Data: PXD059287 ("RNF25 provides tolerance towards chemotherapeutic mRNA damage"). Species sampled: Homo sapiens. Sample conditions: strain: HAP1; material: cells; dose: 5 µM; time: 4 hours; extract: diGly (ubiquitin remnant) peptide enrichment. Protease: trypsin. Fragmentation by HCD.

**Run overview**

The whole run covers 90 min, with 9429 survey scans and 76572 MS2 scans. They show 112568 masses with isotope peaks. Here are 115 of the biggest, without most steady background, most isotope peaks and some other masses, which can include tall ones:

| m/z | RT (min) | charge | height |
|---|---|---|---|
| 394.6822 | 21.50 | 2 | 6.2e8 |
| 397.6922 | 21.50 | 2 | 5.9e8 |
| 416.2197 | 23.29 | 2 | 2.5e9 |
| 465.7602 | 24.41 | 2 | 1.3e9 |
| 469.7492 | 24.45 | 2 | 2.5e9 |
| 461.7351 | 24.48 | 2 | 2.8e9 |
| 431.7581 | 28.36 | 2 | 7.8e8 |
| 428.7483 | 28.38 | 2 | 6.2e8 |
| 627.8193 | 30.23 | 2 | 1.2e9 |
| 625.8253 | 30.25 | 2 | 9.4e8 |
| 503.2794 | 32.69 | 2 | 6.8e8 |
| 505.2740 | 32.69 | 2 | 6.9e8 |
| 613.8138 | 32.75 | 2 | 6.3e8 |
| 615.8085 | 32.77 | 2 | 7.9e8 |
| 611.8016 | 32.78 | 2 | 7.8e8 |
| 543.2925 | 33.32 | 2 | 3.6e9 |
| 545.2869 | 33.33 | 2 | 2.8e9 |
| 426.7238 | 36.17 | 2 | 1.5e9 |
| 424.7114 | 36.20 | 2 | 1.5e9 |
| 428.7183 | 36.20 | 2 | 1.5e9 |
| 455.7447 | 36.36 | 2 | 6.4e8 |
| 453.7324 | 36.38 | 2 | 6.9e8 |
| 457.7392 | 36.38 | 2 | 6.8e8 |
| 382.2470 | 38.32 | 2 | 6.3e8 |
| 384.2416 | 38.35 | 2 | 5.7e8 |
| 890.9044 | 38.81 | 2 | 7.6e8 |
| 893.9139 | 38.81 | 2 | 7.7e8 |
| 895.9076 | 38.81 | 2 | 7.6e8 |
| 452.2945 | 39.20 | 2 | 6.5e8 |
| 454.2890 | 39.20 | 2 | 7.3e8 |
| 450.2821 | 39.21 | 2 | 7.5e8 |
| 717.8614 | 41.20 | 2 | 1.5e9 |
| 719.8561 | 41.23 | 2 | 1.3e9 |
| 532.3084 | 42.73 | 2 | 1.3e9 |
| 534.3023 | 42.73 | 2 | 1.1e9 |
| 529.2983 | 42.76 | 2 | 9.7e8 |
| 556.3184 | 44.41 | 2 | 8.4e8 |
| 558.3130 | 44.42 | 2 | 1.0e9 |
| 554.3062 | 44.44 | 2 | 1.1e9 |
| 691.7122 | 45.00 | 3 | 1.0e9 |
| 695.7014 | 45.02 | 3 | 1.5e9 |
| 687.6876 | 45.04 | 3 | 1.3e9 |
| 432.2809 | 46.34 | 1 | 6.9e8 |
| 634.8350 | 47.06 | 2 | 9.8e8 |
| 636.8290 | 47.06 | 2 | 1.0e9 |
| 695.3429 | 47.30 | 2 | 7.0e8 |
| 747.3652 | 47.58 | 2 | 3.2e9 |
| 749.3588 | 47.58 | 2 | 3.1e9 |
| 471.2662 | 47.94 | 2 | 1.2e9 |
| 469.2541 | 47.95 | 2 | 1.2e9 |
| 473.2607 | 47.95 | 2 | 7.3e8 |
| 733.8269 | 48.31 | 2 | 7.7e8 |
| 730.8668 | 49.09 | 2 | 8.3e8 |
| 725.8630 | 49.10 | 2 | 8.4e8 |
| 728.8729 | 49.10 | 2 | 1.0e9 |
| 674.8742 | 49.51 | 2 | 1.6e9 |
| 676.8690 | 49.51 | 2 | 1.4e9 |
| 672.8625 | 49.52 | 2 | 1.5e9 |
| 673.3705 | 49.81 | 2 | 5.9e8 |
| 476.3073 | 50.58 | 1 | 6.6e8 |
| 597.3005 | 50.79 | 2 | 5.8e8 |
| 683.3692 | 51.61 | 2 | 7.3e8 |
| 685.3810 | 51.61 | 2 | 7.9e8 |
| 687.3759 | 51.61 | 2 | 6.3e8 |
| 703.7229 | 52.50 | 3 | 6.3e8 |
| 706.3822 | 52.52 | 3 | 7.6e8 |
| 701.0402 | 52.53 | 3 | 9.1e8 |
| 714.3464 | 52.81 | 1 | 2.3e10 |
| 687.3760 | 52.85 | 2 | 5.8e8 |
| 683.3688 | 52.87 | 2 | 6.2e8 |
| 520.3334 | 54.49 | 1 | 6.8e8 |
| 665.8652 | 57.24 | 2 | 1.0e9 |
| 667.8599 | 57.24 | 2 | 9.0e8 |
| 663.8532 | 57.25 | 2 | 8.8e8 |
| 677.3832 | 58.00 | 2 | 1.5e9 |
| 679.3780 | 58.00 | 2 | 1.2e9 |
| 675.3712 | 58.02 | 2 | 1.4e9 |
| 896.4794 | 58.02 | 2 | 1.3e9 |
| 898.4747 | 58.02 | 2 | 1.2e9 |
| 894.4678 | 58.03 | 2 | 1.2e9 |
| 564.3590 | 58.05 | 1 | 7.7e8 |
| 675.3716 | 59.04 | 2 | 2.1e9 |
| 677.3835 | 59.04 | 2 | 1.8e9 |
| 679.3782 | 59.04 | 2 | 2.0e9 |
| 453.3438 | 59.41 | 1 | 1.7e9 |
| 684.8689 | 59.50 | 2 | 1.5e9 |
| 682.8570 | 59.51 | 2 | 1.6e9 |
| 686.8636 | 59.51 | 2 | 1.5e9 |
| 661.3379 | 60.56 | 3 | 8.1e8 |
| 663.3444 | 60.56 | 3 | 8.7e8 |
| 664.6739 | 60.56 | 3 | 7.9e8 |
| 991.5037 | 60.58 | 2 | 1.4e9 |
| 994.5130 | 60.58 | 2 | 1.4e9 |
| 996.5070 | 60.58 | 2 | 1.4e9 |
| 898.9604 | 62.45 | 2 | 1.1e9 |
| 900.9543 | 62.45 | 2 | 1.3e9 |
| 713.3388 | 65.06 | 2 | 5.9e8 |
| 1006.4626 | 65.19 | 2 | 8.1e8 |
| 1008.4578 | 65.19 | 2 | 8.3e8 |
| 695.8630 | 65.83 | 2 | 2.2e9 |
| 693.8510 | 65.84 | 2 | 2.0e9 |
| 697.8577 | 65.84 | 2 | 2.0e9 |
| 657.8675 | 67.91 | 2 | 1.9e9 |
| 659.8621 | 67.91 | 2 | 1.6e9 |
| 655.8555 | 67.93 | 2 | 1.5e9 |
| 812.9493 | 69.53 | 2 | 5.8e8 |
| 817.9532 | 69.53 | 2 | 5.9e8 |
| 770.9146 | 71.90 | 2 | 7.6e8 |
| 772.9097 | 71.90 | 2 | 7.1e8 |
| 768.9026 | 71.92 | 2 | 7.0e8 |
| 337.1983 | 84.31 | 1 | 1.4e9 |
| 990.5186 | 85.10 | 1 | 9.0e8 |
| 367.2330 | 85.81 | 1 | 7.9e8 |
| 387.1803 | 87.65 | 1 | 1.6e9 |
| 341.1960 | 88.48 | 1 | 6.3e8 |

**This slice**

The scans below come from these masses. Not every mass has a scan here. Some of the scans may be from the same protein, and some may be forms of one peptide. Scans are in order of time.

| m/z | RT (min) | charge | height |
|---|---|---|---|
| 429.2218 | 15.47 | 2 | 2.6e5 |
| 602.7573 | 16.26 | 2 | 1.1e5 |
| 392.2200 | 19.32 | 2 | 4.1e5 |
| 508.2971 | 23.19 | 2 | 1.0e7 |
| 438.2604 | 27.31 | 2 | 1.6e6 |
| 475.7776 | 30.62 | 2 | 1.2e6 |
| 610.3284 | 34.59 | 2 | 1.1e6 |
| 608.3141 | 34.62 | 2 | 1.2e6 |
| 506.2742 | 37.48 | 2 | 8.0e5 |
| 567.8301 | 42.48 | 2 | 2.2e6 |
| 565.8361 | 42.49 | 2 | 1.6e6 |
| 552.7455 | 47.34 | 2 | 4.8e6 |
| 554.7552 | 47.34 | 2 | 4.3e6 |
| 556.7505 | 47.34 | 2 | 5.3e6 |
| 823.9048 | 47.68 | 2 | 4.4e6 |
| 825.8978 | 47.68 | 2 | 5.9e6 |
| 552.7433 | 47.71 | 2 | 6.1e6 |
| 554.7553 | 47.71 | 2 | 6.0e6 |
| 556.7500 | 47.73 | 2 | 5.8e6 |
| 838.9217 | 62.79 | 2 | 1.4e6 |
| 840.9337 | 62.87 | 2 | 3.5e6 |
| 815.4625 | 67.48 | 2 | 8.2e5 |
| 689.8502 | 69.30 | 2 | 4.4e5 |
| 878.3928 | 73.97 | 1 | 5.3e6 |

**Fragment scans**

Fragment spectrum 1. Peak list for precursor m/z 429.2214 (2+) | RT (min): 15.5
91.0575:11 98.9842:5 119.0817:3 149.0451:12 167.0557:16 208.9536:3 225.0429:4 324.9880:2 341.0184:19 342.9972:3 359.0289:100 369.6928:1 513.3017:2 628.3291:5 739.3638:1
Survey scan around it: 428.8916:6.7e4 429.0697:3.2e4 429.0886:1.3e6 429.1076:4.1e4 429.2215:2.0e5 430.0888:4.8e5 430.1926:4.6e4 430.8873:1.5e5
Candidate peptides:
- TQDTINR[+10.0083] (prob. 80%)
Source protein: DDRGK domain-containing protein 1 (DDRGK1, Q96HY6), if the peptide is right
What each peak is:
| m/z | ion |
|---|---|
| 513.3017 | y4+ |
| 628.3291 | y5+ |
| 739.3638 | y6-NH3+ |
| 369.6928 | y6-H2O++ |

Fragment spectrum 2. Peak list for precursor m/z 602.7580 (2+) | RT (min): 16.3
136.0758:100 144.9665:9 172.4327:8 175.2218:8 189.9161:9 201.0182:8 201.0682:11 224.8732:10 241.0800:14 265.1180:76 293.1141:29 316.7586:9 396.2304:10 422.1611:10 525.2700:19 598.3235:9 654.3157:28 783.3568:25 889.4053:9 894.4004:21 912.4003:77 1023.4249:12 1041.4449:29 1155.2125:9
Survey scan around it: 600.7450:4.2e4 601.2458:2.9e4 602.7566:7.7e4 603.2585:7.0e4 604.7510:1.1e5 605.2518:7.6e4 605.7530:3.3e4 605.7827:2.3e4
Candidate peptides:
- YEEEEEQSR[+6.0201] (prob. 99%)
Source protein: FACT complex subunit SPT16 (SUPT16H, Q9Y5B9)
What each peak is:
| m/z | ion |
|---|---|
| 396.2304 | y3+ |
| 525.2700 | y4+ |
| 654.3157 | y5+ |
| 783.3568 | y6+ |
| 912.4003 | y7+ |
| 1041.4449 | y8+ |
| 293.1141 | b2+ |
| 422.1611 | b3+ |
| 1023.4249 | y8-H2O+ |
| 265.1180 | a2+ |
| 136.0758 | immonium Y |

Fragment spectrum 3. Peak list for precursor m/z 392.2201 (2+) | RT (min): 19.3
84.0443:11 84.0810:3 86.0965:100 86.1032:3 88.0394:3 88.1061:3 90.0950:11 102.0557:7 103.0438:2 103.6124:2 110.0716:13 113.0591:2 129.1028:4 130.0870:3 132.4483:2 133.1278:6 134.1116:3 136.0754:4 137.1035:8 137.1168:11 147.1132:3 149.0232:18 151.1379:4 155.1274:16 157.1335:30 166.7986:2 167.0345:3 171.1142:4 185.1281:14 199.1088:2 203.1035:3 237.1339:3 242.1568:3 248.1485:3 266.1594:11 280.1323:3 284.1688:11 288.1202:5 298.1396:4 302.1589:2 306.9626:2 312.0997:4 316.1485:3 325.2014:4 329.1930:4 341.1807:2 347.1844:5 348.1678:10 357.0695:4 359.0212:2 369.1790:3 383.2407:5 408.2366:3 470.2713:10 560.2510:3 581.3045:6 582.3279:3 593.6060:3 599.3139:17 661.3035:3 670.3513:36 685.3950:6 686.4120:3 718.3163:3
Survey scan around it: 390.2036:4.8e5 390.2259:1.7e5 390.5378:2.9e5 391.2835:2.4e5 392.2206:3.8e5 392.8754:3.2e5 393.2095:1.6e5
Candidate peptides:
- LAESVEK[+8.0142] (prob. 99%)
Source protein: FACT complex subunit SPT16 (SUPT16H, Q9Y5B9)
What each peak is:
| m/z | ion |
|---|---|
| 155.1274 | y1+ |
| 284.1688 | y2+ |
| 383.2407 | y3+ |
| 470.2713 | y4+ |
| 599.3139 | y5+ |
| 670.3513 | y6+ |
| 185.1281 | b2+ |
| 137.1168 | y1-H2O+ |
| 266.1594 | y2-H2O+ |
| 581.3045 | y5-H2O+ |
| 157.1335 | a2+ |
| 288.1202 | internal-AES |
| 298.1396 | internal-ESV-H2O |
| 316.1485 | internal-ESV |
| 84.0443 | immonium E-H2O |
| 86.0965 | immonium L/I |
| 102.0557 | immonium E |

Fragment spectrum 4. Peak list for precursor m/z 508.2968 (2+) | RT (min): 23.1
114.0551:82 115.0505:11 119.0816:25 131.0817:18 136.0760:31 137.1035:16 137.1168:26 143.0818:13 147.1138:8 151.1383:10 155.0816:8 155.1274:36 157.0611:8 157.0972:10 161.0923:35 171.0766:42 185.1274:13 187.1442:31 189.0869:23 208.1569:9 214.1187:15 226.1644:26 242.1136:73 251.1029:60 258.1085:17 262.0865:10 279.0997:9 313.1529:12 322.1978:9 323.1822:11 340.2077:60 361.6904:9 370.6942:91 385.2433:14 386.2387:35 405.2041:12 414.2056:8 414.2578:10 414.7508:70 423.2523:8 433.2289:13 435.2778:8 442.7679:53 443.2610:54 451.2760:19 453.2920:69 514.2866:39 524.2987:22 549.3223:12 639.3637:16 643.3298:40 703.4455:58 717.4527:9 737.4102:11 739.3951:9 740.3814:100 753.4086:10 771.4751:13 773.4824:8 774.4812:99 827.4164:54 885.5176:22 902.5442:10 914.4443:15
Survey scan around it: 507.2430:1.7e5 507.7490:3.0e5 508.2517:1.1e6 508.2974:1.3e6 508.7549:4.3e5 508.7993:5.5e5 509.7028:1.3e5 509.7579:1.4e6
Candidate peptides: unknown

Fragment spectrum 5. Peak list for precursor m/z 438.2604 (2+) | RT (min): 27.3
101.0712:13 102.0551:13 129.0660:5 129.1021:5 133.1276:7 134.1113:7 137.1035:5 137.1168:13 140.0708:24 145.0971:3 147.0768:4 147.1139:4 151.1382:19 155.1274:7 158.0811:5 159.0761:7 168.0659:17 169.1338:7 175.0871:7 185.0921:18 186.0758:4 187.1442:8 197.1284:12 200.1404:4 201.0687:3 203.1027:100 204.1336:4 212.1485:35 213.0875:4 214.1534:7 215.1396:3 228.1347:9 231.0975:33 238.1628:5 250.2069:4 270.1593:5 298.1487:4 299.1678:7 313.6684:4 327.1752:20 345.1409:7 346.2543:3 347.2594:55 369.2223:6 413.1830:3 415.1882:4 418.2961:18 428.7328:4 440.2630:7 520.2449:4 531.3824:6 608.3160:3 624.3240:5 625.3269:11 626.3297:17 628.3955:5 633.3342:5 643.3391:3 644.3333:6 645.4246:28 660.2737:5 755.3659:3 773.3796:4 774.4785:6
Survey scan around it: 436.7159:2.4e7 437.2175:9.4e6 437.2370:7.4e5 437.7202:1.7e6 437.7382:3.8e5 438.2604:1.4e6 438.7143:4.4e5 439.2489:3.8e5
Candidate peptides:
- TENLAPVK[+4.0251] (prob. 99%)
Source protein: Fasciculation and elongation protein zeta-1 (FEZ1, Q99689)
What each peak is:
| m/z | ion |
|---|---|
| 151.1382 | y1+ |
| 250.2069 | y2+ |
| 347.2594 | y3+ |
| 418.2961 | y4+ |
| 531.3824 | y5+ |
| 645.4246 | y6+ |
| 231.0975 | b2+ |
| 345.1409 | b3+ |
| 133.1276 | y1-H2O+ |
| 134.1113 | y1-NH3+ |
| 628.3955 | y6-NH3+ |
| 213.0875 | b2-H2O+ |
| 203.1027 | a2+ |
| 169.1338 | internal-PV-CO |
| 197.1284 | internal-PV |
| 200.1404 | internal-NL-CO |
| 228.1347 | internal-NL |
| 102.0551 | immonium E |

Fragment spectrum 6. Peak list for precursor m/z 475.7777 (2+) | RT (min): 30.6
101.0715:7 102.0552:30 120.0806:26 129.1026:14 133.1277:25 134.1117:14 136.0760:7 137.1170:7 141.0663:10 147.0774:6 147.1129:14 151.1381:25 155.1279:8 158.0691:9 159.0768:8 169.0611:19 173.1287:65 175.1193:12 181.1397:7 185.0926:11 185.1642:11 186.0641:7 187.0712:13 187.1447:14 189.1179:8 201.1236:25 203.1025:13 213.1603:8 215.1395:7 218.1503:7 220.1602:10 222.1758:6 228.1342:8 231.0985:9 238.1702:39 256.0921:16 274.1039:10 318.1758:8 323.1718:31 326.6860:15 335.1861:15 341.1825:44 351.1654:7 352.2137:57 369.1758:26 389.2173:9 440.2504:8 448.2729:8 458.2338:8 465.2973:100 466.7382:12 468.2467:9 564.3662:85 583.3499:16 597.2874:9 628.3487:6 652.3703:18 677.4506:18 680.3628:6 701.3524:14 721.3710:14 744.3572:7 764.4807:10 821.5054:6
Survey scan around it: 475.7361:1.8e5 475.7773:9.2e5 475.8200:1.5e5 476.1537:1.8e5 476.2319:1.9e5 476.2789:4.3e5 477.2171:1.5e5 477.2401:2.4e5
Candidate peptides:
- EGSLVINSK[+4.0251] (prob. 99%)
Source protein: FACT complex subunit SPT16 (SUPT16H, Q9Y5B9)
What each peak is:
| m/z | ion |
|---|---|
| 151.1381 | y1+ |
| 238.1702 | y2+ |
| 352.2137 | y3+ |
| 465.2973 | y4+ |
| 564.3662 | y5+ |
| 677.4506 | y6+ |
| 764.4807 | y7+ |
| 821.5054 | y8+ |
| 187.0712 | b2+ |
| 274.1039 | b3+ |
| 133.1277 | y1-H2O+ |
| 134.1117 | y1-NH3+ |
| 220.1602 | y2-H2O+ |
| 335.1861 | y3-NH3+ |
| 448.2729 | y4-NH3+ |
| 169.0611 | b2-H2O+ |
| 256.0921 | b3-H2O+ |
| 369.1758 | b4-H2O+ |
| 468.2467 | b5-H2O+ |
| 102.0552 | a1+ |
| 159.0768 | a2+ |
| 173.1287 | internal-SL-CO |
| 185.1642 | internal-LV-CO |
| 201.1236 | internal-SL |
| 213.1603 | internal-LV |
| 228.1342 | internal-IN |

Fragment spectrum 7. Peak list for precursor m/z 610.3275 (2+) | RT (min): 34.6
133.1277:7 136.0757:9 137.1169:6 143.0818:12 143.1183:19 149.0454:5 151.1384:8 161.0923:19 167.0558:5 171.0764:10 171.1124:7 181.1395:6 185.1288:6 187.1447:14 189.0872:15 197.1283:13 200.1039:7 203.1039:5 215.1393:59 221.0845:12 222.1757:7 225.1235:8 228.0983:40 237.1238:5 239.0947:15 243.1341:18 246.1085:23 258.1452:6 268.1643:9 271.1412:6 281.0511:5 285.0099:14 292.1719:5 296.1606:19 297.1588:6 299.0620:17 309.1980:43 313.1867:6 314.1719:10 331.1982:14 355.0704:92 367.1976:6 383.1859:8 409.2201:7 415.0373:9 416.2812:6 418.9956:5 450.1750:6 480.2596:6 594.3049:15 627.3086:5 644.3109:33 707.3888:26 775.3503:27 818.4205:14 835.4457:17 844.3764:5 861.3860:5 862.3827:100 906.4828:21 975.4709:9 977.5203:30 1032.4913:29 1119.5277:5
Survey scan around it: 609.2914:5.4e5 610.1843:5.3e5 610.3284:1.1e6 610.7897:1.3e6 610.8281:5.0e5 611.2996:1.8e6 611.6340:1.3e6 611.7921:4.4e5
Candidate peptides:
- ELAAQLNEEAK[+4.0251] (prob. 99%)
Source protein: FACT complex subunit SPT16 (SUPT16H, Q9Y5B9)
What each peak is:
| m/z | ion |
|---|---|
| 151.1384 | y1+ |
| 222.1757 | y2+ |
| 480.2596 | y4+ |
| 594.3049 | y5+ |
| 707.3888 | y6+ |
| 835.4457 | y7+ |
| 906.4828 | y8+ |
| 977.5203 | y9+ |
| 243.1341 | b2+ |
| 314.1719 | b3+ |
| 133.1277 | y1-H2O+ |
| 818.4205 | y7-NH3+ |
| 409.2201 | y7-H2O++ |
| 225.1235 | b2-H2O+ |
| 296.1606 | b3-H2O+ |
| 367.1976 | b4-H2O+ |
| 215.1393 | a2+ |
| 271.1412 | internal-AAQ |
| 313.1867 | internal-AQL |

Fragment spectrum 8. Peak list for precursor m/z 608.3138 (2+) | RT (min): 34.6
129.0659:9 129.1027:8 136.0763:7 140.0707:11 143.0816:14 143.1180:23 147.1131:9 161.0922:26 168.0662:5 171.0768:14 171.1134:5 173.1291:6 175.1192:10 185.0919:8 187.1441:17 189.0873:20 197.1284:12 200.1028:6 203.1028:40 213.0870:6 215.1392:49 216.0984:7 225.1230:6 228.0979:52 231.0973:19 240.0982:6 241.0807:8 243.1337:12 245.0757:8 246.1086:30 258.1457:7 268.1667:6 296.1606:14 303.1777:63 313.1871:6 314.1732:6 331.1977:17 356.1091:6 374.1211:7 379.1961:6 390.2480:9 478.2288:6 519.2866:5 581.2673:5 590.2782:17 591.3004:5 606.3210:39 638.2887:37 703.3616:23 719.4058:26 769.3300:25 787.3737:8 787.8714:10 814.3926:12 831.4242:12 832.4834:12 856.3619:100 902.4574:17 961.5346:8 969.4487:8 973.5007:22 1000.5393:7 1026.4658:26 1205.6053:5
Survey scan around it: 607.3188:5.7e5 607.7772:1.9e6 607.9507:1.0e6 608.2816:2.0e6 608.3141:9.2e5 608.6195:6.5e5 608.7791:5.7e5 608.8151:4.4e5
Against scan 7, the neutral mass is about 4.03 Da lighter. Shared peaks include scan 7's b2+ and b3+. Moved by the same mass: scan 7's y1+ to 147.1131, y5+ to 590.2782, y6+ to 703.3616, y7+ to 831.4242, y8+ to 902.4574.
Candidate peptides:
- ELAAQLNEEAK (prob. 99%)
Source protein: FACT complex subunit SPT16 (SUPT16H, Q9Y5B9)
What each peak is:
| m/z | ion |
|---|---|
| 147.1131 | y1+ |
| 590.2782 | y5+ |
| 703.3616 | y6+ |
| 831.4242 | y7+ |
| 902.4574 | y8+ |
| 973.5007 | y9+ |
| 243.1337 | b2+ |
| 314.1732 | b3+ |
| 129.1027 | y1-H2O+ |
| 814.3926 | y7-NH3+ |
| 225.1230 | b2-H2O+ |
| 296.1606 | b3-H2O+ |
| 215.1392 | a2+ |

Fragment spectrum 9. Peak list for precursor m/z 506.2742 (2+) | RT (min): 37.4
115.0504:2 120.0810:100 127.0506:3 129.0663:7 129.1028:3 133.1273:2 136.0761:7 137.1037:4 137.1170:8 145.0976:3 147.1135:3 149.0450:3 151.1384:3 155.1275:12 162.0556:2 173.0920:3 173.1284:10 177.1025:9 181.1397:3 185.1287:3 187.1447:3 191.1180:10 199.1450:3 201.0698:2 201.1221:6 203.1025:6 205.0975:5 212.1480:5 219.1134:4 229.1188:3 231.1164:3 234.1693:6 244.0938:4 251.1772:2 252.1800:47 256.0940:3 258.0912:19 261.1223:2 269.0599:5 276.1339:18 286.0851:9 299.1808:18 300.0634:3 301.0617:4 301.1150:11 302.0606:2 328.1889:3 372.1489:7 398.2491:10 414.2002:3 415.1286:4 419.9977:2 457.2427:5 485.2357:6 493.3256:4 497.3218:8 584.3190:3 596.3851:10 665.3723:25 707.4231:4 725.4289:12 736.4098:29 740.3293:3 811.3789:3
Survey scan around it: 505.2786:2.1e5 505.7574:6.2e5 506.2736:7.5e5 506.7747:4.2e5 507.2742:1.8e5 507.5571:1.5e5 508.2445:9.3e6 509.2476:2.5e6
Candidate peptides:
- AGFAGDQIPK[+8.0142] (prob. 99%)
Source protein: Beta-centractin (ACTR1B, P42025) (or a close relative)
What each peak is:
| m/z | ion |
|---|---|
| 155.1275 | y1+ |
| 252.1800 | y2+ |
| 493.3256 | y4+ |
| 665.3723 | y6+ |
| 736.4098 | y7+ |
| 129.0663 | b2+ |
| 276.1339 | b3+ |
| 137.1170 | y1-H2O+ |
| 234.1693 | y2-H2O+ |
| 177.1025 | internal-GF-CO |
| 191.1180 | internal-FA-CO |
| 205.0975 | internal-GF |
| 219.1134 | internal-FA |
| 244.0938 | internal-DQ |
| 301.1150 | internal-GDQ |
| 414.2002 | internal-GDQI |
| 120.0810 | immonium F |

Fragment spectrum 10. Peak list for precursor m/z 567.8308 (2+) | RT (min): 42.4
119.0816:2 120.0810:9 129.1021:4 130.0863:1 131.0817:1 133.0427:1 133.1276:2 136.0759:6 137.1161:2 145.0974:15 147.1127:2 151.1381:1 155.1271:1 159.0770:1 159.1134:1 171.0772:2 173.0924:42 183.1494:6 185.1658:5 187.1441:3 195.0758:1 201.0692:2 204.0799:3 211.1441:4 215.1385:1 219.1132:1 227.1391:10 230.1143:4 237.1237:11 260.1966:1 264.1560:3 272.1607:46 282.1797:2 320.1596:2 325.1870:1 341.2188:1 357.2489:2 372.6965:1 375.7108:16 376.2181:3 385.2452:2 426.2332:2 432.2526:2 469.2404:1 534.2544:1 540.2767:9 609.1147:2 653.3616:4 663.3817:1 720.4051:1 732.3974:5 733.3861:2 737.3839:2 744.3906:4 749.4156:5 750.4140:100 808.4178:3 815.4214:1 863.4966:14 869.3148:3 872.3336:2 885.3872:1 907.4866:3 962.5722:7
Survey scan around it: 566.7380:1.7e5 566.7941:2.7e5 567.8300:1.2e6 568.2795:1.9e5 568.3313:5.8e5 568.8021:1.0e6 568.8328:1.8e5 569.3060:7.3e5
Candidate peptides:
- TAVIPINGSPR[+10.0083] (prob. 99%)
Source protein: Retinoblastoma-associated protein (RB1, P06400)
What each peak is:
| m/z | ion |
|---|---|
| 282.1797 | y2+ |
| 426.2332 | y4+ |
| 540.2767 | y5+ |
| 653.3616 | y6+ |
| 750.4140 | y7+ |
| 375.7108 | y7++ |
| 863.4966 | y8+ |
| 432.2526 | y8++ |
| 962.5722 | y9+ |
| 173.0924 | b2+ |
| 272.1607 | b3+ |
| 385.2452 | b4+ |
| 732.3974 | y7-H2O+ |
| 733.3861 | y7-NH3+ |
| 749.4156 | b8-NH3+ |
| 145.0974 | a2+ |
| 357.2489 | a4+ |
| 183.1494 | internal-IP-CO |
| 211.1441 | internal-IP |
| 325.1870 | internal-PIN |
| 469.2404 | internal-PINGS |

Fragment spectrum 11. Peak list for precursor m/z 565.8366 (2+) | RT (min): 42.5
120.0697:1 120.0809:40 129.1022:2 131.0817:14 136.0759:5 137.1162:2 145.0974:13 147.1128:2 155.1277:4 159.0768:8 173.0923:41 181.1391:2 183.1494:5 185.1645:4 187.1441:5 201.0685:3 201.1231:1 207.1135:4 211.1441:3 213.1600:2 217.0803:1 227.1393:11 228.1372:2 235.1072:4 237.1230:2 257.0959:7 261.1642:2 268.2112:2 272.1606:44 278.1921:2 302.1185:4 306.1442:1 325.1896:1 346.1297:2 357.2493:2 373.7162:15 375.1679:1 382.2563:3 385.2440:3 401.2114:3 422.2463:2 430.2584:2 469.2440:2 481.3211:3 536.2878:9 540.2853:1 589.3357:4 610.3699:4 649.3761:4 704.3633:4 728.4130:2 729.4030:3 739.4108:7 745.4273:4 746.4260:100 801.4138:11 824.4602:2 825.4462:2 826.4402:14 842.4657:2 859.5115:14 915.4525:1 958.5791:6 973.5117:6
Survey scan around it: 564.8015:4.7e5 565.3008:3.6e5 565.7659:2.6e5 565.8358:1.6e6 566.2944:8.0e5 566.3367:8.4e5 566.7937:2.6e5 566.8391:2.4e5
Against scan 10, the neutral mass is about 3.99 Da lighter. Recurring here: that scan's b2+, b3+ and b4+. Shifted by that mass: that scan's y2+ to 278.1921, y4+ to 422.2463, y5+ to 536.2878, y6+ to 649.3761, y7+ to 746.4260.
Candidate peptides:
- TAVIPINGSPR[+6.0201] (prob. 99%)
Source protein: Retinoblastoma-associated protein (RB1, P06400)
What each peak is:
| m/z | ion |
|---|---|
| 181.1391 | y1+ |
| 278.1921 | y2+ |
| 422.2463 | y4+ |
| 536.2878 | y5+ |
| 649.3761 | y6+ |
| 325.1896 | y6++ |
| 746.4260 | y7+ |
| 373.7162 | y7++ |
| 859.5115 | y8+ |
| 430.2584 | y8++ |
| 958.5791 | y9+ |
| 173.0923 | b2+ |
| 272.1606 | b3+ |
| 385.2440 | b4+ |
| 261.1642 | y2-NH3+ |
| 728.4130 | y7-H2O+ |
| 729.4030 | y7-NH3+ |
| 145.0974 | a2+ |
| 357.2493 | a4+ |
| 183.1494 | internal-IP-CO |
| 185.1645 | internal-VI-CO |
| 211.1441 | internal-IP |
| 213.1600 | internal-VI |
| 469.2440 | internal-PINGS |

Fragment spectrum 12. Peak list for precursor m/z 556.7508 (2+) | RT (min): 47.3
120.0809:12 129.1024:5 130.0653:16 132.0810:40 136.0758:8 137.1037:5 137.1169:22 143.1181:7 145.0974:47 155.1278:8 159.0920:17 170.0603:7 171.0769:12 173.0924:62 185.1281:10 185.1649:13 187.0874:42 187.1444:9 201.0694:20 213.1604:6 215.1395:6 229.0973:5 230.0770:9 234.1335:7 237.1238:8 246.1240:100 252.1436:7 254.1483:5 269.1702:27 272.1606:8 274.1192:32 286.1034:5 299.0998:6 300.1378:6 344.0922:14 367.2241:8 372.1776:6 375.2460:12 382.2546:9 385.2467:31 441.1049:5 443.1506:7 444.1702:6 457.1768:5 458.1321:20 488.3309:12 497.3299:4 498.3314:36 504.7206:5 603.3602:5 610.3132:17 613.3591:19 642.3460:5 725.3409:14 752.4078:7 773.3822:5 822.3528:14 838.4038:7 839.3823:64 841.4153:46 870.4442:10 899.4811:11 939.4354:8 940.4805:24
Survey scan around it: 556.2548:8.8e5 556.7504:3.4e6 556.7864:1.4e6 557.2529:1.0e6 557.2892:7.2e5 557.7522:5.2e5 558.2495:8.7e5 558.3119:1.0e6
Candidate peptides:
- SWNDC[+125.0477]LNK[+8.0142] (prob. 90%)
Source protein: FACT complex subunit SPT16 (SUPT16H, Q9Y5B9)
What each peak is:
| m/z | ion |
|---|---|
| 155.1278 | y1+ |
| 269.1702 | y2+ |
| 382.2546 | y3+ |
| 610.3132 | y4+ |
| 725.3409 | y5+ |
| 839.3823 | y6+ |
| 274.1192 | b2+ |
| 137.1169 | y1-H2O+ |
| 252.1436 | y2-NH3+ |
| 822.3528 | y6-NH3+ |
| 504.7206 | y7-NH3++ |
| 246.1240 | a2+ |
| 457.1768 | internal-DC[+125.0477]L |
| 458.1321 | internal-NDC[+125.0477] |
| 159.0920 | immonium W |

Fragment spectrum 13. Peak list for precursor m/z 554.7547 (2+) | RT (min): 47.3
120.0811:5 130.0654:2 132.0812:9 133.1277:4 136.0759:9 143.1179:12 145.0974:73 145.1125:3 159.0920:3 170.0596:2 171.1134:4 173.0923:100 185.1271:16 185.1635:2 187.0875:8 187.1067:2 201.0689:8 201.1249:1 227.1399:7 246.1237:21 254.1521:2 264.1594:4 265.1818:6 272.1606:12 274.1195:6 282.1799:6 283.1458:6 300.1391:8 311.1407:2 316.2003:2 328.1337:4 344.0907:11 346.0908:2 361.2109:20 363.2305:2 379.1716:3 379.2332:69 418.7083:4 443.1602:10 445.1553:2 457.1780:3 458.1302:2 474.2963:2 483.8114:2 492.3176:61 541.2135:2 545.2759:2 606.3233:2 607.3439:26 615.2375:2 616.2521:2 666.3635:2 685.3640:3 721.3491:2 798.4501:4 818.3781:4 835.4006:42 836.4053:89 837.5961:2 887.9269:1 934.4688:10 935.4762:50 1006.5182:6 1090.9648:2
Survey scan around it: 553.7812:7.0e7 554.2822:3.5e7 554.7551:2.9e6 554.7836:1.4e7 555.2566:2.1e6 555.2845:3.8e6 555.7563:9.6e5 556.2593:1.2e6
Against scan 12, this peptide measures about 3.99 Da lighter. Recurring here: scan 12's b2+. Shifted by that mass: scan 12's y2+ to 265.1818, y4+ to 606.3233, y5+ to 721.3491, y6+ to 835.4006.
Candidate peptides:
- SWNDC[+125.0477]LNK[+4.0251] (prob. 50%)
Source protein: FACT complex subunit SPT16 (SUPT16H, Q9Y5B9), if the peptide is right
What each peak is:
| m/z | ion |
|---|---|
| 265.1818 | y2+ |
| 606.3233 | y4+ |
| 721.3491 | y5+ |
| 835.4006 | y6+ |
| 274.1195 | b2+ |
| 133.1277 | y1-H2O+ |
| 246.1237 | a2+ |
| 159.0920 | immonium W |

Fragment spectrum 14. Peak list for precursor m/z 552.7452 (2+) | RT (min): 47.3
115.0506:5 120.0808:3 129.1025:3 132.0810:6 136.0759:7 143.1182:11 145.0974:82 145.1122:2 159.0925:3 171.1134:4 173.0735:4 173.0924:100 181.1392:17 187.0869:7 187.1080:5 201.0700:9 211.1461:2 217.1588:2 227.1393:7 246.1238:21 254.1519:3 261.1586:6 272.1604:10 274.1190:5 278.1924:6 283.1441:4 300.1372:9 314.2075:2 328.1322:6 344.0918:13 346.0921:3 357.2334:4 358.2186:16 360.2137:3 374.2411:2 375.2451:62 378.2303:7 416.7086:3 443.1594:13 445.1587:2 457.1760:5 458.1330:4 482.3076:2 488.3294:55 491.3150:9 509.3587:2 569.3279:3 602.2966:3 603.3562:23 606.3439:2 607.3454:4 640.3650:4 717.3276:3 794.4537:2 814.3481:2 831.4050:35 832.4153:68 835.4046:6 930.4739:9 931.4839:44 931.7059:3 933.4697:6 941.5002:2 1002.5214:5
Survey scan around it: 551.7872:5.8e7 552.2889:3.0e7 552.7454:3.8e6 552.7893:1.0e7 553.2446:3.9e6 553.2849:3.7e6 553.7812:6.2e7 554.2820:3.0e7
Against scan 12, this peptide measures about 8.01 Da lighter. Shared peaks include that scan's b2+. Shifted by that mass: that scan's y2+ to 261.1586, y3+ to 374.2411, y4+ to 602.2966, y5+ to 717.3276.
Candidate peptides:
- SWNDC[+125.0477]LNK (prob. 90%)
Source protein: FACT complex subunit SPT16 (SUPT16H, Q9Y5B9)
What each peak is:
| m/z | ion |
|---|---|
| 261.1586 | y2+ |
| 374.2411 | y3+ |
| 602.2966 | y4+ |
| 717.3276 | y5+ |
| 274.1190 | b2+ |
| 129.1025 | y1-H2O+ |
| 814.3481 | y6-NH3+ |
| 246.1238 | a2+ |
| 159.0925 | immonium W |

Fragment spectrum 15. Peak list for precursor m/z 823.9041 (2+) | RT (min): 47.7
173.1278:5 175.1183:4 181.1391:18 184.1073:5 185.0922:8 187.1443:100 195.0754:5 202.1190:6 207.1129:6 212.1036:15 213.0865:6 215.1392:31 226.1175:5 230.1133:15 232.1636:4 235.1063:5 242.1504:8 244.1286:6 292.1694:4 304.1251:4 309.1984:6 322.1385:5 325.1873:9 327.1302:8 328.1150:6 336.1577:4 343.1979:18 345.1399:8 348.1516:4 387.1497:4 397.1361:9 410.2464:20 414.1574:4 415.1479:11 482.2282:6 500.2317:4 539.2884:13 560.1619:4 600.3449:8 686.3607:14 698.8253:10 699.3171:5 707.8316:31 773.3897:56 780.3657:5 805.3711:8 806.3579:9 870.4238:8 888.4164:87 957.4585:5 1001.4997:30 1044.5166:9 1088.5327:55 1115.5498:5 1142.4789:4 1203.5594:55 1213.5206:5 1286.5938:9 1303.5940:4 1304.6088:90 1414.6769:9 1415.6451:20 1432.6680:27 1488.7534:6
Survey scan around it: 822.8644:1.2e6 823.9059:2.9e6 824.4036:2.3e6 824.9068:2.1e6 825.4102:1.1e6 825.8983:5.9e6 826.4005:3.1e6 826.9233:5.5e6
Candidate peptides:
- TLQTDSIDSFETQR[+6.0201] (prob. 99%)
Source protein: Retinoblastoma-associated protein (RB1, P06400)
What each peak is:
| m/z | ion |
|---|---|
| 181.1391 | y1+ |
| 309.1984 | y2+ |
| 410.2464 | y3+ |
| 539.2884 | y4+ |
| 686.3607 | y5+ |
| 773.3897 | y6+ |
| 888.4164 | y7+ |
| 1001.4997 | y8+ |
| 1088.5327 | y9+ |
| 1203.5594 | y10+ |
| 1304.6088 | y11+ |
| 1432.6680 | y12+ |
| 215.1392 | b2+ |
| 343.1979 | b3+ |
| 292.1694 | y2-NH3+ |
| 1286.5938 | y11-H2O+ |
| 1415.6451 | y12-NH3+ |
| 707.8316 | y12-H2O++ |
| 325.1873 | b3-H2O+ |
| 187.1443 | a2+ |
| 202.1190 | internal-QT-CO |
| 207.1129 | internal-SF-CO |
| 212.1036 | internal-QT-H2O |
| 230.1133 | internal-QT |
| 235.1063 | internal-SF |
| 242.1504 | internal-LQ |
| 327.1302 | internal-QTD-H2O |
| 345.1399 | internal-QTD |

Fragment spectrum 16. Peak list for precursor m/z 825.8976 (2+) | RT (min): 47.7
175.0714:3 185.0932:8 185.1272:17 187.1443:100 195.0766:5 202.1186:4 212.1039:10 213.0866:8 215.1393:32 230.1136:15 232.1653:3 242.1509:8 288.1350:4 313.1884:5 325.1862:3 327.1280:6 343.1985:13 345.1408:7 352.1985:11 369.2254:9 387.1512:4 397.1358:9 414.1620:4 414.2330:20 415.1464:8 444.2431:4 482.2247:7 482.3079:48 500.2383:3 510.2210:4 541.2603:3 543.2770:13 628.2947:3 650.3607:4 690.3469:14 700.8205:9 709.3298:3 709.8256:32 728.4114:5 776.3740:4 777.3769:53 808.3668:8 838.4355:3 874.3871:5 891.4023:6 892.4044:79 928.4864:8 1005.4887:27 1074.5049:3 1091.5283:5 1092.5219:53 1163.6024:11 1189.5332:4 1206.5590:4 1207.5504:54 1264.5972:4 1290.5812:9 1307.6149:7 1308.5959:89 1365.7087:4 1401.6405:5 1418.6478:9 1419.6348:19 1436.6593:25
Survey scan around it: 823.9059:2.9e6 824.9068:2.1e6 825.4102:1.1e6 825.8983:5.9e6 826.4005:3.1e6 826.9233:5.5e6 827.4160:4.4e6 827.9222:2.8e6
Relative to scan 15, the neutral mass is about 3.99 Da heavier. Recurring here: scan 15's b2+ and b3+. Moved by the same mass: that scan's y1+ to 185.1272, y2+ to 313.1884, y3+ to 414.2330, y4+ to 543.2770, y5+ to 690.3469.
Candidate peptides:
- TLQTDSIDSFETQR[+10.0083] (prob. 99%)
Source protein: Retinoblastoma-associated protein (RB1, P06400)
What each peak is:
| m/z | ion |
|---|---|
| 185.1272 | y1+ |
| 313.1884 | y2+ |
| 414.2330 | y3+ |
| 543.2770 | y4+ |
| 690.3469 | y5+ |
| 777.3769 | y6+ |
| 892.4044 | y7+ |
| 1005.4887 | y8+ |
| 1092.5219 | y9+ |
| 1207.5504 | y10+ |
| 1308.5959 | y11+ |
| 1436.6593 | y12+ |
| 215.1393 | b2+ |
| 343.1985 | b3+ |
| 444.2431 | b4+ |
| 874.3871 | y7-H2O+ |
| 1074.5049 | y9-H2O+ |
| 1189.5332 | y10-H2O+ |
| 1290.5812 | y11-H2O+ |
| 1418.6478 | y12-H2O+ |
| 1419.6348 | y12-NH3+ |
| 709.8256 | y12-H2O++ |
| 325.1862 | b3-H2O+ |
| 541.2603 | b5-H2O+ |
| 628.2947 | b6-H2O+ |
| 187.1443 | a2+ |
| 202.1186 | internal-QT-CO |
| 212.1039 | internal-QT-H2O |
| 230.1136 | internal-QT |
| 242.1509 | internal-LQ |
| 327.1280 | internal-QTD-H2O |
| 345.1408 | internal-QTD |

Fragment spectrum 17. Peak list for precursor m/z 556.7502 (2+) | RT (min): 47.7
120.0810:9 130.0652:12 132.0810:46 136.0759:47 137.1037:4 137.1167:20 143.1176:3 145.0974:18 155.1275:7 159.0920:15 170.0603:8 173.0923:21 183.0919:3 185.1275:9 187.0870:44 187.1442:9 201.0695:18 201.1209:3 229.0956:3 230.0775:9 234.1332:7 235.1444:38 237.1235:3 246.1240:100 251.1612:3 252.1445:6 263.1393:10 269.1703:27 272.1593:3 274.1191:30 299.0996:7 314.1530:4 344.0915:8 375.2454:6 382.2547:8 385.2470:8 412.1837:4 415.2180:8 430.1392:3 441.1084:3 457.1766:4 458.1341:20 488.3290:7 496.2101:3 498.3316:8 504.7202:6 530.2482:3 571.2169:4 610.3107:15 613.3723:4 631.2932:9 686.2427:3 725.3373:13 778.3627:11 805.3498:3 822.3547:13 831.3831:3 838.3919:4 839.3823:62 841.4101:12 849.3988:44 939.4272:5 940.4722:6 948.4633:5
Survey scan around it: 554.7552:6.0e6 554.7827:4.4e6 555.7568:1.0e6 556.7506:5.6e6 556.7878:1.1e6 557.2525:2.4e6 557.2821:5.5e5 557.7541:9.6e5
The same precursor as scan 12 and at about the same time. The peaks in common include scan 12's b2+, y1+, y2+, y3+, y4+, y5+ and y6+.
Candidate peptides:
- SWNDC[+125.0477]LNK[+8.0142] (prob. 90%)
Source protein: FACT complex subunit SPT16 (SUPT16H, Q9Y5B9)
What each peak is:
| m/z | ion |
|---|---|
| 155.1275 | y1+ |
| 269.1703 | y2+ |
| 382.2547 | y3+ |
| 610.3107 | y4+ |
| 725.3373 | y5+ |
| 839.3823 | y6+ |
| 274.1191 | b2+ |
| 137.1167 | y1-H2O+ |
| 251.1612 | y2-H2O+ |
| 252.1445 | y2-NH3+ |
| 822.3547 | y6-NH3+ |
| 504.7202 | y7-NH3++ |
| 246.1240 | a2+ |
| 457.1766 | internal-DC[+125.0477]L |
| 458.1341 | internal-NDC[+125.0477] |
| 571.2169 | internal-NDC[+125.0477]L |
| 159.0920 | immonium W |

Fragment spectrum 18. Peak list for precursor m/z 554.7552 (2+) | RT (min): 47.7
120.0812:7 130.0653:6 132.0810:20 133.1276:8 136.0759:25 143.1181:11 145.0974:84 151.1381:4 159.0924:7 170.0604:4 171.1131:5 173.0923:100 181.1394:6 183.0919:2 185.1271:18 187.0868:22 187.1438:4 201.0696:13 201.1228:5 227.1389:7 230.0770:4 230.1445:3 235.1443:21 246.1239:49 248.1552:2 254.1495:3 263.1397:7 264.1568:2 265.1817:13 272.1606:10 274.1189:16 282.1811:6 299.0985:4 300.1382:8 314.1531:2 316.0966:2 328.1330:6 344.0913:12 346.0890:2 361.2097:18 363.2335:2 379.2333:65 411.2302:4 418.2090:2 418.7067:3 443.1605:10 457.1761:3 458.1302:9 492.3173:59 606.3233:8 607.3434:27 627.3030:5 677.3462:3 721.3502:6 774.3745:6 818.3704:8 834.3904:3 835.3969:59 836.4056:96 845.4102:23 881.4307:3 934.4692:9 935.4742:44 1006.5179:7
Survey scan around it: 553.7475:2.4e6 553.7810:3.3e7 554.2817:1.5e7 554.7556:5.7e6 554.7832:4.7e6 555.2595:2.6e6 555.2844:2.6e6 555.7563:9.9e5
Relative to scan 14, the neutral mass is about 4.02 Da heavier. Recurring here: scan 14's b2+. Moved by the same mass: that scan's y2+ to 265.1817, y4+ to 606.3233, y5+ to 721.3502.
Candidate peptides:
- SWNDC[+125.0477]LNK[+4.0251] (prob. 85%)
Source protein: FACT complex subunit SPT16 (SUPT16H, Q9Y5B9)
What each peak is:
| m/z | ion |
|---|---|
| 151.1381 | y1+ |
| 265.1817 | y2+ |
| 606.3233 | y4+ |
| 721.3502 | y5+ |
| 835.3969 | y6+ |
| 274.1189 | b2+ |
| 133.1276 | y1-H2O+ |
| 248.1552 | y2-NH3+ |
| 818.3704 | y6-NH3+ |
| 246.1239 | a2+ |
| 159.0924 | immonium W |

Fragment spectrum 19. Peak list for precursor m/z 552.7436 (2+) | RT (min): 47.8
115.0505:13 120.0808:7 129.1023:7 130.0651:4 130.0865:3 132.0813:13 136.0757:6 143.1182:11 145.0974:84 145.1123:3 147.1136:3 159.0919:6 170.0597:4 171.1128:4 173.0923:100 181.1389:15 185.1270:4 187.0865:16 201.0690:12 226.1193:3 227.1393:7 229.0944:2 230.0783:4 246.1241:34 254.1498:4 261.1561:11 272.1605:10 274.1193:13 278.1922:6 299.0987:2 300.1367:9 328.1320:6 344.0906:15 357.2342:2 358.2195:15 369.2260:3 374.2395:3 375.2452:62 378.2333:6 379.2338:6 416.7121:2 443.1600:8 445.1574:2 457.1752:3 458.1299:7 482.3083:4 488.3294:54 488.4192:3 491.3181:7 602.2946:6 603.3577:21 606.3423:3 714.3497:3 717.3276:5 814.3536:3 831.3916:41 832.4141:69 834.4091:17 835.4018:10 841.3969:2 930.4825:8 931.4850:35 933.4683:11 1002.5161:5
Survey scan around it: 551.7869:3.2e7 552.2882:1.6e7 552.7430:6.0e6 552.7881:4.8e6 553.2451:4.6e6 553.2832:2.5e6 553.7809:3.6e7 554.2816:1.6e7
Same precursor as scan 14 and at about the same time. Recurring here: scan 14's b2+, y2+, y3+, y4+ and y5+.
Candidate peptides:
- SWNDC[+125.0477]LNK (prob. 90%)
Source protein: FACT complex subunit SPT16 (SUPT16H, Q9Y5B9)
What each peak is:
| m/z | ion |
|---|---|
| 147.1136 | y1+ |
| 261.1561 | y2+ |
| 374.2395 | y3+ |
| 602.2946 | y4+ |
| 717.3276 | y5+ |
| 274.1193 | b2+ |
| 129.1023 | y1-H2O+ |
| 130.0865 | y1-NH3+ |
| 814.3536 | y6-NH3+ |
| 246.1241 | a2+ |
| 159.0919 | immonium W |

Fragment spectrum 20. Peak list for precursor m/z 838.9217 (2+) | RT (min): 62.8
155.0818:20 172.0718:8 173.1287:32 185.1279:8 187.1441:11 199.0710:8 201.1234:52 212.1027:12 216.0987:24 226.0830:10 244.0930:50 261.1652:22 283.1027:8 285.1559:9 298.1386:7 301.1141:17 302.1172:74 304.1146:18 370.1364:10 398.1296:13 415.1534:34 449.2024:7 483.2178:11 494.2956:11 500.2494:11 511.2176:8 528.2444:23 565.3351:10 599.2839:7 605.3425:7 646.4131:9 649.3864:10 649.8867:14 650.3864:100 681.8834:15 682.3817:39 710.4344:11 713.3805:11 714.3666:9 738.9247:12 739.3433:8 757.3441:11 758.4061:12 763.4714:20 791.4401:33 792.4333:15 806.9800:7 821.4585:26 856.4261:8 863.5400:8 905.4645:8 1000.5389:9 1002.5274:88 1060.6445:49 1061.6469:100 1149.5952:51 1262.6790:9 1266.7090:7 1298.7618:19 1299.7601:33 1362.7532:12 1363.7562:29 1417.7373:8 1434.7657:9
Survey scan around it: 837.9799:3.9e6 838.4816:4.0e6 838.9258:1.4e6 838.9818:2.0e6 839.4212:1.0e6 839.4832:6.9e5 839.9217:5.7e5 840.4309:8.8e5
Candidate peptides:
- NEGNIFPNPEATFVK (prob. 99%)
Source protein: FACT complex subunit SPT16 (SUPT16H, Q9Y5B9)
What each peak is:
| m/z | ion |
|---|---|
| 494.2956 | y4+ |
| 565.3351 | y5+ |
| 1002.5274 | y9+ |
| 1149.5952 | y10+ |
| 1262.6790 | y11+ |
| 244.0930 | b2+ |
| 301.1141 | b3+ |
| 415.1534 | b4+ |
| 528.2444 | b5+ |
| 226.0830 | b2-H2O+ |
| 283.1027 | b3-H2O+ |
| 398.1296 | b4-NH3+ |
| 511.2176 | b5-NH3+ |
| 216.0987 | a2+ |
| 500.2494 | a5+ |
| 285.1559 | internal-GNI |
| 298.1386 | internal-PEA |
| 449.2024 | internal-EATF |

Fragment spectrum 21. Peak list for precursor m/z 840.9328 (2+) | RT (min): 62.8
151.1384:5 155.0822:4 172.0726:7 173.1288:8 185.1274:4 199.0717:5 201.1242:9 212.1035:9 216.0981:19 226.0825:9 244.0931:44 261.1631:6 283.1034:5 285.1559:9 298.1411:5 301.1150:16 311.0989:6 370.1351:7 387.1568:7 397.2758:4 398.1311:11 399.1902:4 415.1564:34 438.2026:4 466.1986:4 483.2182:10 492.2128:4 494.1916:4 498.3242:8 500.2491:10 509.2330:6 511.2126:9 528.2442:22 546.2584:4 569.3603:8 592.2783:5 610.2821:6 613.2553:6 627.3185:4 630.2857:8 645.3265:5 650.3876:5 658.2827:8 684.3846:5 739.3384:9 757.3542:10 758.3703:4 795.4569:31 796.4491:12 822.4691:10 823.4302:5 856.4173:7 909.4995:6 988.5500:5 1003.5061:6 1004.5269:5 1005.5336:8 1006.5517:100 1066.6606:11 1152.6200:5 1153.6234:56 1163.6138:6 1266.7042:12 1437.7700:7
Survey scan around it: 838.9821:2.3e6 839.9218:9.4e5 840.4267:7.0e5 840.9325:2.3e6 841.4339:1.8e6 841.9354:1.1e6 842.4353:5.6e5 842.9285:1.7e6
Relative to scan 20, the neutral mass is about 4.02 Da heavier. Shared peaks include that scan's b2+, b3+, b4+ and b5+. Shifted by that mass: scan 20's y4+ to 498.3242, y5+ to 569.3603, y9+ to 1006.5517, y10+ to 1153.6234, y11+ to 1266.7042.
Candidate peptides:
- NEGNIFPNPEATFVK[+4.0251] (prob. 99%)
Source protein: FACT complex subunit SPT16 (SUPT16H, Q9Y5B9)
What each peak is:
| m/z | ion |
|---|---|
| 151.1384 | y1+ |
| 397.2758 | y3+ |
| 498.3242 | y4+ |
| 569.3603 | y5+ |
| 795.4569 | y7+ |
| 909.4995 | y8+ |
| 1006.5517 | y9+ |
| 1153.6234 | y10+ |
| 1266.7042 | y11+ |
| 1437.7700 | y13+ |
| 244.0931 | b2+ |
| 301.1150 | b3+ |
| 415.1564 | b4+ |
| 528.2442 | b5+ |
| 988.5500 | y9-H2O+ |
| 226.0825 | b2-H2O+ |
| 283.1034 | b3-H2O+ |
| 398.1311 | b4-NH3+ |
| 511.2126 | b5-NH3+ |
| 658.2827 | b6-NH3+ |
| 216.0981 | a2+ |
| 500.2491 | a5+ |
| 172.0726 | internal-GN |
| 212.1035 | internal-PN |
| 285.1559 | internal-GNI |
| 298.1411 | internal-PEA |
| 399.1902 | internal-PEAT |
| 438.2026 | internal-PNPE |
| 509.2330 | internal-PNPEA |
| 546.2584 | internal-PEATF |
| 610.2821 | internal-PNPEAT |
| 645.3265 | internal-PEATFV |

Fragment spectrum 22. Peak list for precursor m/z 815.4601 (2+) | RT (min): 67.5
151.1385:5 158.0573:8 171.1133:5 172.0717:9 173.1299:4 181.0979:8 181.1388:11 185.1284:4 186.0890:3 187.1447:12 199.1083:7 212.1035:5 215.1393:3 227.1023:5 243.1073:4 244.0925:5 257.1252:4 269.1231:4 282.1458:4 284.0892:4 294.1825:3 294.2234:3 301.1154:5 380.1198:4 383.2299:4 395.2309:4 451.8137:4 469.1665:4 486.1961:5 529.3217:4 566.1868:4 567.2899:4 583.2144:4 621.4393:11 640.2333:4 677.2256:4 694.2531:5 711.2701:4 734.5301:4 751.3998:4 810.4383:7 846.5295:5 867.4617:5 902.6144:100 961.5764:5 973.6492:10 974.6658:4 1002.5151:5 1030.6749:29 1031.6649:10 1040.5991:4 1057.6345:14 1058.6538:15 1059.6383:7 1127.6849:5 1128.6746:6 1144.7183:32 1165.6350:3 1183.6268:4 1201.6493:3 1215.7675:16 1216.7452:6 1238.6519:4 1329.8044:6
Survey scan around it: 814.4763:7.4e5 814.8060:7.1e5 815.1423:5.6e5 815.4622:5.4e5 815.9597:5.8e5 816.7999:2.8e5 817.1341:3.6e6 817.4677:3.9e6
Candidate peptides:
- GNENANGAPAITLLIR[+6.0201] (prob. 99%)
Source protein: FACT complex subunit SPT16 (SUPT16H, Q9Y5B9)
What each peak is:
| m/z | ion |
|---|---|
| 181.1388 | y1+ |
| 294.2234 | y2+ |
| 621.4393 | y5+ |
| 734.5301 | y6+ |
| 902.6144 | y8+ |
| 451.8137 | y8++ |
| 973.6492 | y9+ |
| 1030.6749 | y10+ |
| 1144.7183 | y11+ |
| 1215.7675 | y12+ |
| 1329.8044 | y13+ |
| 172.0717 | b2+ |
| 301.1154 | b3+ |
| 486.1961 | b5+ |
| 1127.6849 | y11-NH3+ |
| 284.0892 | b3-NH3+ |
| 469.1665 | b5-NH3+ |
| 583.2144 | b6-NH3+ |
| 640.2333 | b7-NH3+ |
| 711.2701 | b8-NH3+ |
| 185.1284 | internal-AI |
| 186.0890 | internal-NA |
| 187.1447 | internal-IT-CO |
| 215.1393 | internal-IT |
| 243.1073 | internal-ANG |
| 244.0925 | internal-NE |
| 383.2299 | internal-PAIT |

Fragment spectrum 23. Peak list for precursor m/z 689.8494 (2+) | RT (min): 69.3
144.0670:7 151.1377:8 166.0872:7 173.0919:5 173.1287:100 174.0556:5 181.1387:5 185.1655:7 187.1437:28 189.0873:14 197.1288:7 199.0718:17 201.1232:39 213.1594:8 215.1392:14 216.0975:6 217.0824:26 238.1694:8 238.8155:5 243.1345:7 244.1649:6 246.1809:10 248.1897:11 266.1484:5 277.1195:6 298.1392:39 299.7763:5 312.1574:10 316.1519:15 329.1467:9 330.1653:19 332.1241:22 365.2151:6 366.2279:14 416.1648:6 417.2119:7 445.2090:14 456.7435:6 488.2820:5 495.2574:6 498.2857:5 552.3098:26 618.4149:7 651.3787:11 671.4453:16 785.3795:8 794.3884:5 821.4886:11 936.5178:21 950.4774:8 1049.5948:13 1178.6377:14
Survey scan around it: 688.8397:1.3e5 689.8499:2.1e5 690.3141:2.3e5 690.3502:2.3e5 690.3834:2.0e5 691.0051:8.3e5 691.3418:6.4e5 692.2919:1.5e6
Candidate peptides: no peptide assigned

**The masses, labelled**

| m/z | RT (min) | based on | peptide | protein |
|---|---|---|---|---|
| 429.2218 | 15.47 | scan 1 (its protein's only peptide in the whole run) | TQDTINR[+10.0083] (uncertain) | DDRGK1, if the peptide is right (rests on one peptide) |
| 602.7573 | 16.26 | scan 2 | YEEEEEQSR[+6.0201] | SUPT16H |
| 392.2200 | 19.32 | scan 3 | LAESVEK[+8.0142] | SUPT16H |
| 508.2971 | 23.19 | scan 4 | no label | - |
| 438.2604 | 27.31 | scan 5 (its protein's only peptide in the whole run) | TENLAPVK[+4.0251] | FEZ1 (rests on one peptide) |
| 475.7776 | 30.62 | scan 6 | EGSLVINSK[+4.0251] | SUPT16H |
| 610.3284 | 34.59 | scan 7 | ELAAQLNEEAK[+4.0251] | SUPT16H |
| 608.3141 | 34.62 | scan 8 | ELAAQLNEEAK | SUPT16H |
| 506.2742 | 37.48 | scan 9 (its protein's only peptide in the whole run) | AGFAGDQIPK[+8.0142] | ACTR1B (or a close relative) (rests on one peptide) |
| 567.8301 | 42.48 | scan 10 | TAVIPINGSPR[+10.0083] | RB1 |
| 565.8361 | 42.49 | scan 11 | TAVIPINGSPR[+6.0201] | RB1 |
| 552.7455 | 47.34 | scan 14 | SWNDC[+125.0477]LNK | SUPT16H |
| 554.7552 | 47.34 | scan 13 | SWNDC[+125.0477]LNK[+4.0251] (uncertain) | SUPT16H, if the peptide is right |
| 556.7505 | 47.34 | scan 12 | SWNDC[+125.0477]LNK[+8.0142] | SUPT16H |
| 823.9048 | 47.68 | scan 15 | TLQTDSIDSFETQR[+6.0201] | RB1 |
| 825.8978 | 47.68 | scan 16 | TLQTDSIDSFETQR[+10.0083] | RB1 |
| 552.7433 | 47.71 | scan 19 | SWNDC[+125.0477]LNK | SUPT16H |
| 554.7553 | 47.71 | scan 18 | SWNDC[+125.0477]LNK[+4.0251] | SUPT16H |
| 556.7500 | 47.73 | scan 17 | SWNDC[+125.0477]LNK[+8.0142] | SUPT16H |
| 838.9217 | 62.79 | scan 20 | NEGNIFPNPEATFVK | SUPT16H |
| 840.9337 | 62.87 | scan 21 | NEGNIFPNPEATFVK[+4.0251] | SUPT16H |
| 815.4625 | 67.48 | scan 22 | GNENANGAPAITLLIR[+6.0201] | SUPT16H |
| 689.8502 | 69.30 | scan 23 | no label | - |
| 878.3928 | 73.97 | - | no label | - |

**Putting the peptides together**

- Scans 2, 3, 6, 7, 8, 12, 14, 17, 18, 19, 20, 21 and 22: 7 peptides of FACT complex subunit SPT16 (SUPT16H, Q9Y5B9). These scans cover residues 93-108, 149-156, 217-223, 358-366, 480-490, 582-596 and 1006-1014 of its 1047 residues. Scan 13 may belong here too.
- Scans 10, 11, 15 and 16: 2 peptides of Retinoblastoma-associated protein (RB1, P06400). These scans cover residues 241-251 and 342-355 of its 928 residues.